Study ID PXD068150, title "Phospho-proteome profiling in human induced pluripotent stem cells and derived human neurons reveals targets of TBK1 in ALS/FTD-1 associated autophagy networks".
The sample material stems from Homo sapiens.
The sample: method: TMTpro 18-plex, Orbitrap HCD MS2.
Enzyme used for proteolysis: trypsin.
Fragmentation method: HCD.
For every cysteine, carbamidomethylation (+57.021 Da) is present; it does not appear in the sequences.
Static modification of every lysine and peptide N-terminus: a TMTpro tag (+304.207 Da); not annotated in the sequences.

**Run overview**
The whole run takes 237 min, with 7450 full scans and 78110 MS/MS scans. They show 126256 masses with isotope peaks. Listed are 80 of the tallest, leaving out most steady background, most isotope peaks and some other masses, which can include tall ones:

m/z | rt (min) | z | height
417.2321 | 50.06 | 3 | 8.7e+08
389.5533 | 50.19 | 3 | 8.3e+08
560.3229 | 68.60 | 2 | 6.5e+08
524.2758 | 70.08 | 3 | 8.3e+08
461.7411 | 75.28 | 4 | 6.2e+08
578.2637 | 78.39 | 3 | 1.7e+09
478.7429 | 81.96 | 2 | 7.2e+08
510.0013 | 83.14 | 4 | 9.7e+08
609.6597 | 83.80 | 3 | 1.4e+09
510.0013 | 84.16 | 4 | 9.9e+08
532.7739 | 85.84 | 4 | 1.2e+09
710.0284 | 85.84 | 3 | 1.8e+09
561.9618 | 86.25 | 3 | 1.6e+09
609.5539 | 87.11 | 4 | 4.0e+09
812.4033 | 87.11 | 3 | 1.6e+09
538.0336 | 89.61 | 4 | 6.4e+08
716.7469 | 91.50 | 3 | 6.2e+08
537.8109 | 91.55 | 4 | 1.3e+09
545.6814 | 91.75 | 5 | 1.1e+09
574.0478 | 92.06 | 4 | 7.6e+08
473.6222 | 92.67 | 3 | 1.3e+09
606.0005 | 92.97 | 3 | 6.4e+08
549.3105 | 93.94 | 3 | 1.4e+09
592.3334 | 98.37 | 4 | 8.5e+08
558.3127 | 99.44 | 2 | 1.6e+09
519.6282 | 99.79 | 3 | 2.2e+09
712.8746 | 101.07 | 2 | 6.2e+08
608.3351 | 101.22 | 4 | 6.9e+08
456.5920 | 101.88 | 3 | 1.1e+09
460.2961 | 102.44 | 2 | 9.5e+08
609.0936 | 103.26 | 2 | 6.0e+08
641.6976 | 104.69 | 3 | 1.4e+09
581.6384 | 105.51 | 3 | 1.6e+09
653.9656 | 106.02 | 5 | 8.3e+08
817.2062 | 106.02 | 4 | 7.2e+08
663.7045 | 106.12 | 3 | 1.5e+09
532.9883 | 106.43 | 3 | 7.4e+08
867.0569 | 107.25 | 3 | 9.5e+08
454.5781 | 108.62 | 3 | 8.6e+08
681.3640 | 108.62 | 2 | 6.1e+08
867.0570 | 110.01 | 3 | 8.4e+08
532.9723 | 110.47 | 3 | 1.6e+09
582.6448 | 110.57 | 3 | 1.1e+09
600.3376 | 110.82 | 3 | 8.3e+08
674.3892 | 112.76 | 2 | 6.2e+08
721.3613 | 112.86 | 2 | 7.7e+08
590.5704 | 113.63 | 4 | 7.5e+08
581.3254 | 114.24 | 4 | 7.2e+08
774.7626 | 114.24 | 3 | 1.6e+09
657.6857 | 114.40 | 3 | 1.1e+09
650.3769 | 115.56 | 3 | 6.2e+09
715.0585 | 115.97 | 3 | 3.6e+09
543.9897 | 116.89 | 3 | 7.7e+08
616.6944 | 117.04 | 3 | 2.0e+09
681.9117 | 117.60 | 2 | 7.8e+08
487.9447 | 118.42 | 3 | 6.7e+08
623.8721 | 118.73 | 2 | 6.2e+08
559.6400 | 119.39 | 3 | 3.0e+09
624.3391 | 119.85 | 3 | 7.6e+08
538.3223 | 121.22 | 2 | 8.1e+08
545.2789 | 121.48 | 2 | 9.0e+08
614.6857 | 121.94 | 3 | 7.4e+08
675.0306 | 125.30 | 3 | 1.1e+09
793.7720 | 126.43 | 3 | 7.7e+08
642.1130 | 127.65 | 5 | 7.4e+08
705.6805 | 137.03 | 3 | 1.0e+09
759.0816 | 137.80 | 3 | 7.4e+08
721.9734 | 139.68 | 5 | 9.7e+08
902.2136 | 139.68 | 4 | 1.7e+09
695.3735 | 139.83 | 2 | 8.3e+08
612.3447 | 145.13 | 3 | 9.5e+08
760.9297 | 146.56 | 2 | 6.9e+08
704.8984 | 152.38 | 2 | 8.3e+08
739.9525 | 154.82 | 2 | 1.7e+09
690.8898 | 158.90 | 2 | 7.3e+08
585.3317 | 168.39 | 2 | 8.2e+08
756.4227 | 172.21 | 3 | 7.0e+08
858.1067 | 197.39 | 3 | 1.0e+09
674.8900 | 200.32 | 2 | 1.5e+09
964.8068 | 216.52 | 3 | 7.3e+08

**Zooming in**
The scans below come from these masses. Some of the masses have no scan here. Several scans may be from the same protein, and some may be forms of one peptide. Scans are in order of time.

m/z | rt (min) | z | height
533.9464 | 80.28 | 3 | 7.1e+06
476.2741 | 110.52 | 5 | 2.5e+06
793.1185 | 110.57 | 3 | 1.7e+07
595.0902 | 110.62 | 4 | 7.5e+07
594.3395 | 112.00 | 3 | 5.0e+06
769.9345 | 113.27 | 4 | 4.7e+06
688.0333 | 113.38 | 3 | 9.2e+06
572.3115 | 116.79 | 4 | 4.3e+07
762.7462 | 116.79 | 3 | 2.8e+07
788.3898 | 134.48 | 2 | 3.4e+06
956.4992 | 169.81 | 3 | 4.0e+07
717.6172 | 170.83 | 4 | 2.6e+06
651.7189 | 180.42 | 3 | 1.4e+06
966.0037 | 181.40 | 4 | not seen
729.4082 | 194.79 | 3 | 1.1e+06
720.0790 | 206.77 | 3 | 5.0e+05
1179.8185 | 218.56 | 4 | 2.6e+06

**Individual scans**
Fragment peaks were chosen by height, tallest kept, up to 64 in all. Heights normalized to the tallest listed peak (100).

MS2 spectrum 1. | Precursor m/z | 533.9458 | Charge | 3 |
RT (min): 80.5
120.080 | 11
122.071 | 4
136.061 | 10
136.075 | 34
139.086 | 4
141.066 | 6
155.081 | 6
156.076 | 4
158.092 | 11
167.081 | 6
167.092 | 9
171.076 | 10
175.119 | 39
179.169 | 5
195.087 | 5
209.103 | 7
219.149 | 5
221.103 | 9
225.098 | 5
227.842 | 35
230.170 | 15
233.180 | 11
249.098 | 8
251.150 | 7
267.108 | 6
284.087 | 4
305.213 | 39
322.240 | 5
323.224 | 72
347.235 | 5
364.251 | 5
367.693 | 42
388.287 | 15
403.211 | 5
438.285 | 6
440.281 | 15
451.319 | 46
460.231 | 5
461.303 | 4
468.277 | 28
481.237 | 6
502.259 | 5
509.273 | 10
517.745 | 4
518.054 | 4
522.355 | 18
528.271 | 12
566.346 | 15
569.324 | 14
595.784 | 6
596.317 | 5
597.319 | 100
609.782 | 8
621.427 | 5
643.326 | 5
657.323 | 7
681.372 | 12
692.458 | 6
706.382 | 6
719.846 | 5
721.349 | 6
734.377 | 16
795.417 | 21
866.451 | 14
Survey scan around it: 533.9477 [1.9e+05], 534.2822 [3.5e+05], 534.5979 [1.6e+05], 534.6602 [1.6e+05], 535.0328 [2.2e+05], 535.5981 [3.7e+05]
Annotated peaks: [(136.08, "immonium Y"), (209.10, "internal-HA"), (249.10, "internal-EH-H2O"), (267.11, "internal-EH"), (305.21, "tag ion"), (367.69, "b3(2+)"), (403.21, "b4(2+)"), (440.28, "a1"), (451.32, "y1"), (460.23, "b5(2+)"), (468.28, "b1"), (502.26, "y6(2+)"), (517.75, "b6(2+)"), (528.27, "parent-NH3(3+)"), (566.35, "y2"), (569.32, "a2"), (597.32, "b2"), (681.37, "y3"), (706.38, "a3"), (734.38, "b3"), (795.42, "y4"), (866.45, "y5")]
Best match: YEHANDDK
Estimated confidence: 0.99
Also possible: none

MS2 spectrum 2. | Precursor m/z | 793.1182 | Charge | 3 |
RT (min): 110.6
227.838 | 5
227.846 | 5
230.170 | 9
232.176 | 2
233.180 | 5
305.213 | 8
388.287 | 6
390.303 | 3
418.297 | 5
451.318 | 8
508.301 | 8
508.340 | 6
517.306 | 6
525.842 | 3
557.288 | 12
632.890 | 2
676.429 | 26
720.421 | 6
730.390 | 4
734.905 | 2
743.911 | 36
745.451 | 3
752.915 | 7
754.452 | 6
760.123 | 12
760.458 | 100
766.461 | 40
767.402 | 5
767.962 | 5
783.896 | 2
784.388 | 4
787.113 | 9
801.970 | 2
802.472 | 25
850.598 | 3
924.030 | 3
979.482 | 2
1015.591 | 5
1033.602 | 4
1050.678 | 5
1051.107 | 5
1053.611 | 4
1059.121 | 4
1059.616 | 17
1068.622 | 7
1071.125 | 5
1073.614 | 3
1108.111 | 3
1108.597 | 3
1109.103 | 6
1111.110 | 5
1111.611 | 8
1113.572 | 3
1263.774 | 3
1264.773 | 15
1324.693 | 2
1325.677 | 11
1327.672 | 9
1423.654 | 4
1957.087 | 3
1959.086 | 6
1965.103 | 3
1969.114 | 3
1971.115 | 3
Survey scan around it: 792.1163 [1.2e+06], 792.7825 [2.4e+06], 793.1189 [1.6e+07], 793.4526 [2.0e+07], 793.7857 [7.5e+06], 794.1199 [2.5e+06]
Annotated peaks: [(305.21, "tag ion"), (390.30, "a1"), (418.30, "b1"), (451.32, "y1"), (508.30, "y6-H3PO4(2+)"), (525.84, "b4(2+)"), (557.29, "y6(2+)"), (632.89, "b6(2+)"), (676.43, "y3"), (745.45, "y4-H3PO4"), (760.46, "parent-H3PO4(3+)"), (767.96, "b8(2+)"), (787.11, "parent-H2O(3+)"), (802.47, "b9-H3PO4(2+)"), (850.60, "b2"), (1015.59, "y6-H3PO4"), (1050.68, "b4"), (1113.57, "y6"), (1264.77, "b6"), (1327.67, "y8")]
Best match: LKAEVDNRS(ph)PQK
Estimated confidence: 0.99
Also possible: none

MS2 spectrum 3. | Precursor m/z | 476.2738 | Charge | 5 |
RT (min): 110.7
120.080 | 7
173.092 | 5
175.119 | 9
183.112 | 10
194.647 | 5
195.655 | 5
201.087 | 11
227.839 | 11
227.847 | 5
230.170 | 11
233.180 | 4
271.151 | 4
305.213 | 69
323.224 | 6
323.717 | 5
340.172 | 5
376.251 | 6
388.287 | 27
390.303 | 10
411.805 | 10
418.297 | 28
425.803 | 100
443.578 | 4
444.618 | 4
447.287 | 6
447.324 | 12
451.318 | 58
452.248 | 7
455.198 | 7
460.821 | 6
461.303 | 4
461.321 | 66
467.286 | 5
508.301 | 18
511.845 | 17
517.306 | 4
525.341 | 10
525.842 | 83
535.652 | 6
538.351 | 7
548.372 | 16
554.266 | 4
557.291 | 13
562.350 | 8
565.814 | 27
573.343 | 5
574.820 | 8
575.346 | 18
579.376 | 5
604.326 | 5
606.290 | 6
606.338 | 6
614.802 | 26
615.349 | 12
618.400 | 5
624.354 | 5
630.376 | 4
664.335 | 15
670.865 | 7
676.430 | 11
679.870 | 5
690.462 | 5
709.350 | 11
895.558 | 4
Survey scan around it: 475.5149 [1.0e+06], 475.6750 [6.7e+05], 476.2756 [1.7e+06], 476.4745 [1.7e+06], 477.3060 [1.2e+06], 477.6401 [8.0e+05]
Same neutral mass as scan 2, in a different charge state and at about the same time. Shared peaks include scan 2's b1, b4(2+), y1, y3 and y6(2+).
Annotated peaks: [(173.09, "internal-AE-CO"), (201.09, "internal-AE"), (271.15, "internal-NR"), (305.21, "tag ion"), (390.30, "a1"), (418.30, "b1"), (425.80, "b2(2+)"), (451.32, "y1"), (461.32, "b3(2+)"), (508.30, "y6-H3PO4(2+)"), (525.84, "b4(2+)"), (557.29, "y6(2+)"), (562.35, "y2-NH3"), (565.81, "y7-H3PO4(2+)"), (579.38, "y2"), (606.29, "y7-NH3(2+)"), (614.80, "y7(2+)"), (615.35, "y8-H3PO4(2+)"), (664.34, "y8(2+)"), (676.43, "y3"), (679.87, "y9-H3PO4(2+)")]
Best match: LKAEVDNRS(ph)PQK
Estimated confidence: 0.99
Also possible: none

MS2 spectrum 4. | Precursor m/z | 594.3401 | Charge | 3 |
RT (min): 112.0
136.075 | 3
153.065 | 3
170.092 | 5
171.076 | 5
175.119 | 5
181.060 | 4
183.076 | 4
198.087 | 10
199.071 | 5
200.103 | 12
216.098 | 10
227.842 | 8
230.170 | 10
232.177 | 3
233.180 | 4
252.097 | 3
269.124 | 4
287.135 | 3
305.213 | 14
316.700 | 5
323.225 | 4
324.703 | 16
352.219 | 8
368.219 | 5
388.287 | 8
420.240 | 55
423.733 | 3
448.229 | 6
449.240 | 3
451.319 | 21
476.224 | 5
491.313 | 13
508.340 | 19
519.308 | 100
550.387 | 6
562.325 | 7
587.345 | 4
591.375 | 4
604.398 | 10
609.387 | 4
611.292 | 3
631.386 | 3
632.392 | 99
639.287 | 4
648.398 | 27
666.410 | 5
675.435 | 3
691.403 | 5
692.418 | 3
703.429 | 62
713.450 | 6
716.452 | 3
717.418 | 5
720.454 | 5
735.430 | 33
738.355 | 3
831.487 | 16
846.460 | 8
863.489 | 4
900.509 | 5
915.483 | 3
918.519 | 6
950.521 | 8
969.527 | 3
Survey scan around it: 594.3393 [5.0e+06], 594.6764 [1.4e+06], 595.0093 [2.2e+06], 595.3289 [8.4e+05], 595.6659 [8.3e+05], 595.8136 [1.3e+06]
Annotated peaks: nothing assigned
Best match: no confident match

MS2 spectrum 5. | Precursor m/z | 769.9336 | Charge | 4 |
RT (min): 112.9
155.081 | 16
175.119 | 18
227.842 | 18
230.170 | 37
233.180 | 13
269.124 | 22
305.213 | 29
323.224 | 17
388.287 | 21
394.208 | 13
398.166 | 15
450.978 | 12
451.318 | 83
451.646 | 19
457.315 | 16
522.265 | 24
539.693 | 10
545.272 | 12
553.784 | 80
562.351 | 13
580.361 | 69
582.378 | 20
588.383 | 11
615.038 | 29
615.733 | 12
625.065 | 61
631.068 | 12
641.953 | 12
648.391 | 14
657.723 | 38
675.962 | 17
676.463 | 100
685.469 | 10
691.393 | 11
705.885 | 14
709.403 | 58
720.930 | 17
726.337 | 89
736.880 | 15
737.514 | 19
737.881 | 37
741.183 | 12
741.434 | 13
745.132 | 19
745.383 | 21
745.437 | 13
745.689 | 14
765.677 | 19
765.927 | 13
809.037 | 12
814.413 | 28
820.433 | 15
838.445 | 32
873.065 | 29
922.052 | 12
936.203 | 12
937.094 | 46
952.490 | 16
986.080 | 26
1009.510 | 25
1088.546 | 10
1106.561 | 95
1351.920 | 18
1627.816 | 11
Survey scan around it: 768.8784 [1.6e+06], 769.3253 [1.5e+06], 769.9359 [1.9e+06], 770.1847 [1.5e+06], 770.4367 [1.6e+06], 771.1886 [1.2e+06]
Annotated peaks: [(155.08, "internal-PG"), (269.12, "internal-PGN"), (305.21, "tag ion"), (394.21, "internal-PPAQ"), (398.17, "internal-PGNE"), (451.32, "y1"), (522.27, "internal-PPAQQ"), (545.27, "y7-NH3(2+)"), (553.78, "y7(2+)"), (562.35, "y2-H2O"), (580.36, "y2"), (615.04, "b8(3+)"), (641.95, "b3(2+)"), (657.72, "b9(3+)"), (676.46, "b4-H3PO4(2+)"), (691.39, "y3-H2O"), (709.40, "y3"), (737.51, "b1"), (745.44, "parent-H3PO4(4+)"), (745.69, "parent-H3PO4(4+) M+1"), (765.68, "parent-NH3(4+)"), (765.93, "parent-NH3(4+) M+1"), (809.04, "b7-H3PO4(2+)"), (814.41, "y12(2+)"), (820.43, "y4-H2O"), (838.45, "y4"), (873.07, "b8-H3PO4(2+)"), (922.05, "b8(2+)"), (937.09, "b9-H3PO4(2+)"), (952.49, "y5"), (986.08, "b9(2+)"), (1009.51, "y6"), (1088.55, "y7-H2O"), (1106.56, "y7"), (1351.92, "b4-H3PO4"), (1627.82, "y12")]
Best match: KLKS(ph)PPAQQPGNEEEK
Estimated confidence: 0.99
Also possible: none

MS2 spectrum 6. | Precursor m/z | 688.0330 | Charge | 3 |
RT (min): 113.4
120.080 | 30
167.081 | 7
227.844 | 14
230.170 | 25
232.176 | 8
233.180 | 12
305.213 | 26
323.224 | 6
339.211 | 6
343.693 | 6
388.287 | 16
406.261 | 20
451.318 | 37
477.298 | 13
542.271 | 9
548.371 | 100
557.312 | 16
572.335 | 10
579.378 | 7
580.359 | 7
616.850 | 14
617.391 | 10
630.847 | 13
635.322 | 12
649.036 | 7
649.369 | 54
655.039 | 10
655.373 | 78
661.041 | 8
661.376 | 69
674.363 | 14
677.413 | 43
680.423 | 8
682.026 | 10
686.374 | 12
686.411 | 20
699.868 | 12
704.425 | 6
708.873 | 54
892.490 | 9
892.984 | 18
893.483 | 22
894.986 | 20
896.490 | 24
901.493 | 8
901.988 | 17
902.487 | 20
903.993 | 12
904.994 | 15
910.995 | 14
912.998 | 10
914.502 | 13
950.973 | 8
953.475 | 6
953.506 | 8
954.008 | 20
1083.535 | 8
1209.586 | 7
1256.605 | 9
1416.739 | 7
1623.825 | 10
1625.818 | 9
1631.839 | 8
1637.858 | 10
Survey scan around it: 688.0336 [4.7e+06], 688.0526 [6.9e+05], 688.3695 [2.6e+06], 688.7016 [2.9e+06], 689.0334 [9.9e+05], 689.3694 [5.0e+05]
Annotated peaks: [(120.08, "immonium F"), (305.21, "tag ion"), (451.32, "y1"), (477.30, "b3(2+)"), (548.37, "y2"), (557.31, "b4(2+)"), (617.39, "y3-H3PO4"), (630.85, "b5(2+)"), (655.37, "parent-H3PO4(3+)"), (674.36, "b6(2+)"), (682.03, "parent-H2O(3+)"), (704.43, "y4-H3PO4"), (708.87, "b7-H3PO4(2+)"), (1416.74, "b7-H3PO4")]
Best match: KSECFSS(ph)PK
Estimated confidence: 0.98
Also possible: none

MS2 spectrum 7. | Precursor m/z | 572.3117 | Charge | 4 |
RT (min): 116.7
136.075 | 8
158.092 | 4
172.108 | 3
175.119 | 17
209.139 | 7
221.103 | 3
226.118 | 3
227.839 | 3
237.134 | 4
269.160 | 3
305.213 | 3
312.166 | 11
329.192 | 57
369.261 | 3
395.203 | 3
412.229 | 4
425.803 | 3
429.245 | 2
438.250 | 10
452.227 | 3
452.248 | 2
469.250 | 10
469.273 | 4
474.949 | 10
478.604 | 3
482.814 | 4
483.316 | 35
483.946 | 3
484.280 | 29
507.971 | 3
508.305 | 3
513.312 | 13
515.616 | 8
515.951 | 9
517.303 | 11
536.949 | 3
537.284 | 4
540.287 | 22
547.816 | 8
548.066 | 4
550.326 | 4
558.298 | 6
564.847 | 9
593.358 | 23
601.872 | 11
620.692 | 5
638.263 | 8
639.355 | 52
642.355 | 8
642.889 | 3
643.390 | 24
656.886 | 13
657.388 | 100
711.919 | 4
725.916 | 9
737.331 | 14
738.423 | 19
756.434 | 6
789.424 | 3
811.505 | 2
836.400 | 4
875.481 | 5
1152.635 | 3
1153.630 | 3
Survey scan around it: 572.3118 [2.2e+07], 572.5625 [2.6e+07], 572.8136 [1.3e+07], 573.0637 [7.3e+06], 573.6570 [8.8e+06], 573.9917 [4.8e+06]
Annotated peaks: [(136.08, "immonium Y"), (158.09, "y1-NH3"), (175.12, "y1"), (209.14, "internal-HV-CO"), (237.13, "internal-HV"), (305.21, "tag ion"), (312.17, "y3-NH3"), (329.19, "y3"), (369.26, "b1(2+)"), (412.23, "y4-H3PO4"), (425.80, "b2(2+)"), (438.25, "y9-H3PO4(2+)"), (469.25, "y5-H3PO4"), (483.32, "b3(2+)"), (484.28, "b7(3+)"), (517.30, "b8(3+)"), (540.29, "y6-H3PO4"), (547.82, "parent-H3PO4(4+)"), (548.07, "parent-H3PO4(4+) M+1"), (550.33, "b9(3+)"), (564.85, "b4(2+)"), (593.36, "b5(2+)"), (638.26, "y6"), (639.36, "y7-H3PO4"), (657.39, "b6(2+)"), (725.92, "b7(2+)"), (737.33, "y7"), (738.42, "y8-H3PO4"), (836.40, "y8"), (875.48, "y9-H3PO4")]
Best match: KLDYGQHVVAGT(ph)PGR
Estimated confidence: 0.99
Also possible: none

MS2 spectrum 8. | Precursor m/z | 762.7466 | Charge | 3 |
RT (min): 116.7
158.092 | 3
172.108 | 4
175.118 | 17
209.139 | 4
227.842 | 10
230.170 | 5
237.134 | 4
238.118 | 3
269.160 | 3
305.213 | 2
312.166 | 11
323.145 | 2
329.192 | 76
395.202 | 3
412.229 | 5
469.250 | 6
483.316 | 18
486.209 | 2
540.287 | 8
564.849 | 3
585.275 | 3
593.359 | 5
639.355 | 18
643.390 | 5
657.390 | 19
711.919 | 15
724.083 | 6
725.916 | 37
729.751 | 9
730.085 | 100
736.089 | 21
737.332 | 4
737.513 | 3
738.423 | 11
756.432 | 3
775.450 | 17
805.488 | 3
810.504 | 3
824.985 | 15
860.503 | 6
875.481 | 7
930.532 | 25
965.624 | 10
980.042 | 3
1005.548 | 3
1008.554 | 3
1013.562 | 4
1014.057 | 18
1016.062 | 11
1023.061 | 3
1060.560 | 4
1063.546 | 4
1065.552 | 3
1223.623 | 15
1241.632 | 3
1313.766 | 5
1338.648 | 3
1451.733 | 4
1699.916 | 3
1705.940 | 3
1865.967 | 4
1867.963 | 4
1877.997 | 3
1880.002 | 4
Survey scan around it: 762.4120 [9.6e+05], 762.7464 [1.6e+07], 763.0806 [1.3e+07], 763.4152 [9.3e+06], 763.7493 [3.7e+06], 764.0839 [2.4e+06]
The same neutral mass as scan 7, at another charge and at about the same time. Recurring here: that scan's b3(2+), b4(2+), b5(2+), b6(2+), b7(2+), y1, y3 and y7.
Annotated peaks: [(158.09, "y1-NH3"), (175.12, "y1"), (209.14, "internal-HV-CO"), (237.13, "internal-HV"), (305.21, "tag ion"), (312.17, "y3-NH3"), (323.15, "internal-GQH"), (329.19, "y3"), (412.23, "y4-H3PO4"), (469.25, "y5-H3PO4"), (483.32, "b3(2+)"), (486.21, "internal-YGQH"), (540.29, "y6-H3PO4"), (564.85, "b4(2+)"), (593.36, "b5(2+)"), (639.36, "y7-H3PO4"), (657.39, "b6(2+)"), (725.92, "b7(2+)"), (730.09, "parent-H3PO4(3+)"), (737.33, "y7"), (737.51, "b1"), (738.42, "y8-H3PO4"), (775.45, "b8(2+)"), (824.99, "b9(2+)"), (860.50, "b10(2+)"), (875.48, "y9-H3PO4"), (930.53, "b12-H3PO4(2+)"), (965.62, "b3"), (1060.56, "y11-H3PO4"), (1223.62, "y12-H3PO4"), (1313.77, "b6"), (1338.65, "y13-H3PO4"), (1451.73, "y14-H3PO4")]
Best match: KLDYGQHVVAGT(ph)PGR
Estimated confidence: 0.99
Also possible: none

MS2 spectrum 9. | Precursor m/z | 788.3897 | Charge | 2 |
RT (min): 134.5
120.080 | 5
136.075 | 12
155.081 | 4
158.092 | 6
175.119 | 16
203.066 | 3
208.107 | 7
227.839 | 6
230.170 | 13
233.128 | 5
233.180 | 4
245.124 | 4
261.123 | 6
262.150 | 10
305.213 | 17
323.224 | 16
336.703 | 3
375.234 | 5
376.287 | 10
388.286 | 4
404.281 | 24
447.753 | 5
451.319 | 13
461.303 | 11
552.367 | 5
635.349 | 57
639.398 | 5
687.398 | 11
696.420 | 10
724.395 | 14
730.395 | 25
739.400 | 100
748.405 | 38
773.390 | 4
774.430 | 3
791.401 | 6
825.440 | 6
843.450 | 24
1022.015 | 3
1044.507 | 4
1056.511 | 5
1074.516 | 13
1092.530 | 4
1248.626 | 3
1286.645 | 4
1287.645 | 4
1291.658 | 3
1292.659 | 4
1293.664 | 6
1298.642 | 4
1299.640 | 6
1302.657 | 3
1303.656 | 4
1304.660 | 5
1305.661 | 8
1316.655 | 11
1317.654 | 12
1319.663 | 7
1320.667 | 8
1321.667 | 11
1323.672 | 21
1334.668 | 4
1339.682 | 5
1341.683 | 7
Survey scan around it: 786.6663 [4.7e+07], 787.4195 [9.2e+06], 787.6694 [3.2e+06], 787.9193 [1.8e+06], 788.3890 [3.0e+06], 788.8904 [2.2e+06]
Annotated peaks: [(136.08, "immonium Y"), (155.08, "internal-GP"), (158.09, "y1-NH3"), (175.12, "y1"), (233.13, "internal-PY-CO"), (245.12, "y2-NH3"), (261.12, "internal-PY"), (262.15, "y2"), (305.21, "tag ion"), (375.23, "y3"), (376.29, "a1"), (404.28, "b1"), (461.30, "b2"), (635.35, "y5"), (687.40, "b4"), (739.40, "parent-H3PO4(2+)"), (774.43, "b5"), (791.40, "y7-H3PO4"), (843.45, "b6-H3PO4"), (1074.52, "y10-H3PO4")]
Best match: VGPESS(ph)PYLSR
Estimated confidence: 0.98
Also possible: none

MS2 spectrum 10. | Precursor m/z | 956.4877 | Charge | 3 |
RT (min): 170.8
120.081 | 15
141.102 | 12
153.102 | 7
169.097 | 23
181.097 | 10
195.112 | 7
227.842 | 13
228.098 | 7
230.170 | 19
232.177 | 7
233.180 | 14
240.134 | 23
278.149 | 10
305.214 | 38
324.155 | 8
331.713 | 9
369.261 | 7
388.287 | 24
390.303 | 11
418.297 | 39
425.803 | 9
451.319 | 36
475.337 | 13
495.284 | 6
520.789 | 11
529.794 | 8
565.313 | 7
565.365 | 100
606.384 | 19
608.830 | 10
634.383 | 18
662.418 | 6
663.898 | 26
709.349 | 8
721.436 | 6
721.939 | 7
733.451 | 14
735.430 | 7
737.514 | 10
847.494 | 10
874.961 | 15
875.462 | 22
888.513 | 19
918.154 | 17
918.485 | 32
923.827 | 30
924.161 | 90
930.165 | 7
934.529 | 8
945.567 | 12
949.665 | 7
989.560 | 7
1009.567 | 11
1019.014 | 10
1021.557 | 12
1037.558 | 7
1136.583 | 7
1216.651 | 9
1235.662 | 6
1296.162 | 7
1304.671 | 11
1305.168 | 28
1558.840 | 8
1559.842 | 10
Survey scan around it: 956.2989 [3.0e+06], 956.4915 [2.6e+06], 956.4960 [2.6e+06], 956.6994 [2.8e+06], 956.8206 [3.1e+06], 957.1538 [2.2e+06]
Annotated peaks: [(120.08, "immonium F"), (305.21, "tag ion"), (369.26, "b1(2+)"), (425.80, "b2(2+)"), (451.32, "y1"), (475.34, "b3(2+)"), (565.37, "y2"), (606.38, "b5(2+)"), (634.38, "y3-H3PO4"), (663.90, "b6(2+)"), (733.45, "y4-H3PO4"), (737.51, "b1"), (847.49, "y5-H3PO4"), (874.96, "b9(2+)"), (875.46, "b9(2+) M+1"), (918.49, "b10(2+)"), (923.83, "parent-H3PO4(3+)"), (924.16, "parent-H3PO4(3+) M+1"), (934.53, "y6-H3PO4"), (949.67, "b3"), (1019.01, "b12(2+)"), (1021.56, "y7-H3PO4"), (1136.58, "y8-H3PO4")]
Best match: KLVFDDFCDSSNVS(ph)NK
Estimated confidence: 0.99
Also possible: none

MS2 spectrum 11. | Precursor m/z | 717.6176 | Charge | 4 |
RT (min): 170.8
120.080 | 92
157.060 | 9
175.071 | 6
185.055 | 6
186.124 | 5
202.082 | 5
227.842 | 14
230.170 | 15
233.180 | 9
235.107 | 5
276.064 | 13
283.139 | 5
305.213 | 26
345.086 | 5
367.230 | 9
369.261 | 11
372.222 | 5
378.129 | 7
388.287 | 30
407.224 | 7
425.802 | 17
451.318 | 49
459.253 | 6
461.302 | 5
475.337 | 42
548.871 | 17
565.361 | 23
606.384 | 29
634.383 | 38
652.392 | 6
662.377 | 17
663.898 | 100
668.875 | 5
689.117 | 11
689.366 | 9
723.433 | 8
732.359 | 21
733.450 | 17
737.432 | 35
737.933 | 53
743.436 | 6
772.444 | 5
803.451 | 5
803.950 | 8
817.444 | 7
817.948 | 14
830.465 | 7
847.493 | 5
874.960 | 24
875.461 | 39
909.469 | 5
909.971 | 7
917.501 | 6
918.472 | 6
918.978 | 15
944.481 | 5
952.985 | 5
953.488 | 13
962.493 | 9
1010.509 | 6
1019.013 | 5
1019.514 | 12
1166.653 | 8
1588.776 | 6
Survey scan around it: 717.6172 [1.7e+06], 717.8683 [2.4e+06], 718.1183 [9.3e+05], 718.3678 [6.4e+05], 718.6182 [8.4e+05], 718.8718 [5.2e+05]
Same neutral mass as scan 10, at another charge and at about the same time. The peaks in common include scan 10's b3(2+), b5(2+), b6(2+), b9(2+), b10(2+), b12(2+), y1 and y2.
Annotated peaks: [(120.08, "immonium F"), (157.06, "internal-SS-H2O"), (175.07, "internal-SS"), (202.08, "internal-SN"), (276.06, "internal-CD"), (305.21, "tag ion"), (367.23, "y4-H3PO4(2+)"), (369.26, "b1(2+)"), (378.13, "internal-FDD"), (425.80, "b2(2+)"), (451.32, "y1"), (475.34, "b3(2+)"), (548.87, "b4(2+)"), (565.36, "y2"), (606.38, "b5(2+)"), (634.38, "y3-H3PO4"), (663.90, "b6(2+)"), (732.36, "y3"), (733.45, "y4-H3PO4"), (737.43, "b7(2+)"), (737.93, "b7(2+) M+1"), (817.44, "b8(2+)"), (847.49, "y5-H3PO4"), (874.96, "b9(2+)"), (875.46, "b9(2+) M+1"), (909.47, "b10-H2O(2+)"), (909.97, "b10-NH3(2+)"), (918.47, "b10(2+)"), (952.99, "b11-H2O(2+)"), (1010.51, "b12-NH3(2+)"), (1019.01, "b12(2+)")]
Best match: KLVFDDFCDSSNVS(ph)NK
Estimated confidence: 0.99
Also possible: none

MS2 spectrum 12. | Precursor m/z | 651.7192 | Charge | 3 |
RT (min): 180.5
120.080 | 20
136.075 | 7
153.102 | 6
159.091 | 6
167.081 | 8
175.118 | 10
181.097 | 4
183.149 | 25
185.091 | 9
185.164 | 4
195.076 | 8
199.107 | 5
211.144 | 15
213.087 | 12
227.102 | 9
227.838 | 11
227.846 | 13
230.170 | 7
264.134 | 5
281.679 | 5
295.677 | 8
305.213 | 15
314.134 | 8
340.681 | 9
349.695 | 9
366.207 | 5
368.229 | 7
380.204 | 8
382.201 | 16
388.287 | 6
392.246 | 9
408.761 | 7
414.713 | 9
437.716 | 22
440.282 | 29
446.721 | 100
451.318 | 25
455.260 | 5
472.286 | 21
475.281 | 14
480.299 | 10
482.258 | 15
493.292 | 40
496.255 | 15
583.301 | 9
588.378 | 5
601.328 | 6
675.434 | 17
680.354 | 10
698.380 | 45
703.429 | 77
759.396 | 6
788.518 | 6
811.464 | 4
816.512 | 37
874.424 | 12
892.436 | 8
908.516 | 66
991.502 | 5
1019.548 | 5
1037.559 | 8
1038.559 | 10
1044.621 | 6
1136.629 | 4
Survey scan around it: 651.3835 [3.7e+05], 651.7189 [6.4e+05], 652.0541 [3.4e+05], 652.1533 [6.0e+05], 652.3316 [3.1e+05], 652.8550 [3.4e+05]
Annotated peaks: [(175.12, "y1"), (305.21, "tag ion"), (314.13, "internal-PES"), (349.70, "y6(2+)"), (368.23, "y3-NH3"), (392.25, "b1"), (455.26, "y4-NH3"), (472.29, "y4"), (475.28, "b2-H2O"), (493.29, "b2"), (601.33, "y5"), (675.43, "a4"), (698.38, "y6"), (703.43, "b4"), (788.52, "a5"), (811.46, "y7"), (816.51, "b5"), (908.52, "y8"), (1019.55, "y9-H2O"), (1037.56, "y9"), (1038.56, "y9 M+1"), (1044.62, "b7"), (1136.63, "y10")]
Best match: STPLLVEPLPESPLR isolated at M+1
Estimated confidence: 0.99
Also possible: none

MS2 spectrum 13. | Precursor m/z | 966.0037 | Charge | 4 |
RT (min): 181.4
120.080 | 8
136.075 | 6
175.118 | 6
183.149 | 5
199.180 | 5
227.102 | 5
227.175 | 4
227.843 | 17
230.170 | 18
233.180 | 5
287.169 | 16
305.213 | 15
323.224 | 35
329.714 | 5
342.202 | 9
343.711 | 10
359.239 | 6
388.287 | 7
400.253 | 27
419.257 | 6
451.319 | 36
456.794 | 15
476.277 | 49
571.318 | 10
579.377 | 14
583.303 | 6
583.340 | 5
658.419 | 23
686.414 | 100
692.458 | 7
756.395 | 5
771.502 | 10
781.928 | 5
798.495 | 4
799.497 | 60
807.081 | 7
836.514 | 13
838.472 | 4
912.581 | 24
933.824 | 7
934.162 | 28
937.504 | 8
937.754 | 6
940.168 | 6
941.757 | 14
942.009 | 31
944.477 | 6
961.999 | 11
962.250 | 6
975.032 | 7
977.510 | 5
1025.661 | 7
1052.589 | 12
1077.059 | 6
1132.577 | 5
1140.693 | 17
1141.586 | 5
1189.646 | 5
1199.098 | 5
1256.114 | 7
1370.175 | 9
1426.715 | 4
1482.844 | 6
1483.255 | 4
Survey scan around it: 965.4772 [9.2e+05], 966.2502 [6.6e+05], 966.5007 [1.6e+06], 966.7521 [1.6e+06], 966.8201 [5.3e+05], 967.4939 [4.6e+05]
Annotated peaks: nothing assigned
Best match: no confident match

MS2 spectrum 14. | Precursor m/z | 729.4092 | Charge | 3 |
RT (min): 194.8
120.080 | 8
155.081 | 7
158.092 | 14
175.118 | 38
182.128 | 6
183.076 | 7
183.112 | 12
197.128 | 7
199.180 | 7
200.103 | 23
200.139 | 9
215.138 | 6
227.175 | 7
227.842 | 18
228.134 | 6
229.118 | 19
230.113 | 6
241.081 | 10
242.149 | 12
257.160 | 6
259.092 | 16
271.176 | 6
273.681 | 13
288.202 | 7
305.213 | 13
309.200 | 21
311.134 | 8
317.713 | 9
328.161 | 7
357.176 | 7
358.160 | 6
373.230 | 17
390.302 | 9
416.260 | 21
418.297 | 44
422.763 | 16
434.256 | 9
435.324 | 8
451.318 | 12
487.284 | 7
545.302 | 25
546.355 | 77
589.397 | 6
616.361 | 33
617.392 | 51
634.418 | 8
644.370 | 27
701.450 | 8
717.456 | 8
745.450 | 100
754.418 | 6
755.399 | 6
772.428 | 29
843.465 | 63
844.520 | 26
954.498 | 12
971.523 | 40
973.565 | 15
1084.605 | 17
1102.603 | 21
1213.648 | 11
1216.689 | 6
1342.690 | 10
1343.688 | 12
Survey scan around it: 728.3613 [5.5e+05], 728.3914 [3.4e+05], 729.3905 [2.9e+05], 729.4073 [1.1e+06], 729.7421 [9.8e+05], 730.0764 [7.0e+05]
Annotated peaks: [(158.09, "y1-NH3"), (175.12, "y1"), (200.10, "internal-QA"), (200.14, "internal-QV-CO"), (228.13, "internal-QV"), (229.12, "internal-VE"), (241.08, "internal-EE-H2O"), (242.15, "internal-LQ"), (259.09, "internal-EE"), (271.18, "y2-NH3"), (288.20, "y2"), (305.21, "tag ion"), (328.16, "internal-QAQ"), (357.18, "internal-QVE"), (358.16, "internal-VEE"), (390.30, "a1"), (416.26, "y3"), (418.30, "b1"), (545.30, "y4"), (546.36, "b2"), (589.40, "a3"), (617.39, "b3"), (644.37, "y5"), (717.46, "a4"), (745.45, "b4"), (754.42, "y6-H2O"), (755.40, "y6-NH3"), (772.43, "y6"), (843.47, "y7"), (844.52, "b5"), (954.50, "y8-NH3"), (971.52, "y8"), (973.57, "b6"), (1084.61, "y9"), (1102.60, "b7"), (1213.65, "y10"), (1342.69, "y11"), (1343.69, "y11 M+1")]
Best match: LQAQVEELQAQVEQLR
Estimated confidence: 0.99
Also possible: none

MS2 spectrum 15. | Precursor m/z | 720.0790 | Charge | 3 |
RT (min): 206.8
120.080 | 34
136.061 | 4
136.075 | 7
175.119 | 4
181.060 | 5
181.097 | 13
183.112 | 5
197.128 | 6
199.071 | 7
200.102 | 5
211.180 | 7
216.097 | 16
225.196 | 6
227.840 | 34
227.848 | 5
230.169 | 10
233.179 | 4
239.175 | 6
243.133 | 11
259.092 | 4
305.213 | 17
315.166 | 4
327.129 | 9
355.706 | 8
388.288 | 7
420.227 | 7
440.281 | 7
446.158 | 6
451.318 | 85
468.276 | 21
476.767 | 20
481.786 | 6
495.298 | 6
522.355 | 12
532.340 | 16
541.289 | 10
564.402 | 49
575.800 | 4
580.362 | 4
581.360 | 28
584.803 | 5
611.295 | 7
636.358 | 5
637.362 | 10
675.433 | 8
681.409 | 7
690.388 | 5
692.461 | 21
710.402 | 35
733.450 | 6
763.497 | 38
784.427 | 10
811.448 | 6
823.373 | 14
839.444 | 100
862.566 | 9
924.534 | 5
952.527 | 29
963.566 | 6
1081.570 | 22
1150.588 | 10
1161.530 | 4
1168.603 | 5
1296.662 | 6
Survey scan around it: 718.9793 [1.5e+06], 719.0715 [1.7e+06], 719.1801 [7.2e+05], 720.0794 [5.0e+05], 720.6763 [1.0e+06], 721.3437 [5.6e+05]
Annotated peaks: [(136.08, "immonium Y"), (200.10, "internal-AQ"), (216.10, "internal-SQ"), (243.13, "internal-IE"), (259.09, "internal-EE"), (305.21, "tag ion"), (315.17, "internal-SQV"), (440.28, "a1"), (451.32, "y1"), (468.28, "b1"), (564.40, "y2"), (581.36, "b2"), (675.43, "y3-NH3"), (692.46, "y3"), (710.40, "b3"), (763.50, "y4"), (811.45, "a4"), (839.44, "b4"), (862.57, "y5"), (924.53, "a5"), (952.53, "b5"), (1081.57, "b6"), (1150.59, "b7-H2O"), (1168.60, "b7"), (1296.66, "b8")]
Best match: YIEELESQVAQLK
Estimated confidence: 0.99
Also possible: none

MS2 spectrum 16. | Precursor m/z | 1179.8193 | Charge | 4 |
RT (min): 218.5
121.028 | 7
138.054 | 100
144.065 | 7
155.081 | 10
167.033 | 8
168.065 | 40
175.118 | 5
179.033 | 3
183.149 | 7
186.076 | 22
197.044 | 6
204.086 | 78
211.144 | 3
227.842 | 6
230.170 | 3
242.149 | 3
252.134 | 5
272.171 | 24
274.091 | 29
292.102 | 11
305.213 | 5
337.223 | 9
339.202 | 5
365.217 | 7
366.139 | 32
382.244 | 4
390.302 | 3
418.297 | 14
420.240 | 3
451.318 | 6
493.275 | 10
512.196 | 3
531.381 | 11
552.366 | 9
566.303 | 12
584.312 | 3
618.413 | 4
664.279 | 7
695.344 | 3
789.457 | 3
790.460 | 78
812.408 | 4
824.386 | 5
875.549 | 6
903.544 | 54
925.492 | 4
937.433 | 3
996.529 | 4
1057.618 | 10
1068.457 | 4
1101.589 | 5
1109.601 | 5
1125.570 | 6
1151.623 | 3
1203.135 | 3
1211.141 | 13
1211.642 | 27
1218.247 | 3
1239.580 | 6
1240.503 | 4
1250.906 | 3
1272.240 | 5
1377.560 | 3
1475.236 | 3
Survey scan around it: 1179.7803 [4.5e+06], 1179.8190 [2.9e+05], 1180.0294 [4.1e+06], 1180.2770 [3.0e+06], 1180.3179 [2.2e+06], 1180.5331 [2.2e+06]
Annotated peaks: [(175.12, "y1"), (252.13, "internal-PGP"), (272.17, "y2"), (305.21, "tag ion"), (339.20, "internal-PLQ"), (365.22, "internal-IPGP"), (390.30, "a1"), (418.30, "b1"), (493.28, "internal-PGPLQ"), (531.38, "b2"), (566.30, "y5-H3PO4"), (618.41, "b3"), (664.28, "y5"), (695.34, "y6-H3PO4"), (790.46, "b5"), (824.39, "y7-H3PO4"), (875.55, "a6"), (903.54, "b6"), (1057.62, "b8"), (1068.46, "y9-H3PO4"), (1240.50, "y11-H3PO4"), (1377.56, "y12-H3PO4")]
Best match: LISGDIPGPLQGSGQDM(ox)VSILQLVQNLM(ox)HGDEDEEPQS(ph)PR
Estimated confidence: 0.90
Also possible: none

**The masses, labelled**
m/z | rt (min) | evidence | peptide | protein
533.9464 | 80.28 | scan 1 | YEHANDDK | PDXDC1
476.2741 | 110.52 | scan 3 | LKAEVDNRS(ph)PQK | OBI1
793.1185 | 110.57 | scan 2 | LKAEVDNRS(ph)PQK | OBI1
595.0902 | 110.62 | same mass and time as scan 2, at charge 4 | LKAEVDNRS(ph)PQK | OBI1
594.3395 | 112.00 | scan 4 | not assigned | -
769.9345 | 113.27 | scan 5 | KLKS(ph)PPAQQPGNEEEK | PDZD4
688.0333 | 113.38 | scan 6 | KSECFSS(ph)PK | OBI1
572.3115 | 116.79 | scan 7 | KLDYGQHVVAGT(ph)PGR | EIF4A3
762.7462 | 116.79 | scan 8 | KLDYGQHVVAGT(ph)PGR | EIF4A3
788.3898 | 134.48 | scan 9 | VGPESS(ph)PYLSR | PDZD4
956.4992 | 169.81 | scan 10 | KLVFDDFCDSSNVS(ph)NK | OBI1
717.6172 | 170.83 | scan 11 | KLVFDDFCDSSNVS(ph)NK | OBI1
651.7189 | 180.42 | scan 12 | STPLLVEPLPESPLR isolated at M+1 | PDZD4
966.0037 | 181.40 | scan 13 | not assigned | -
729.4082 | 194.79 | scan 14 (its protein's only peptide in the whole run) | LQAQVEELQAQVEQLR | CDR2L (rests on one peptide)
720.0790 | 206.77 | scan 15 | YIEELESQVAQLK | OBI1
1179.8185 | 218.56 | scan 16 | LISGDIPGPLQGSGQDM(ox)VSILQLVQNLM(ox)HGDEDEEPQS(ph)PR | PDXDC1

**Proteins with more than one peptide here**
- Scans 1 and 16: 2 peptides of Pyridoxal-dependent decarboxylase domain-containing protein 1 (PDXDC1, Q6P996). These scans cover residues 42-81 and 525-532 of its 788 residues.
- Scans 2, 3, 6, 10, 11 and 15: 4 peptides of ORC ubiquitin ligase 1 (OBI1, Q5W0B1). These scans cover residues 202-213, 246-258, 425-440 and 455-463 of its 726 residues.
- Scans 5, 9 and 12: 3 peptides of PDZ domain-containing protein 4 (PDZD4, Q76G19). These scans cover residues 246-261, 479-493 and 559-569 of its 769 residues.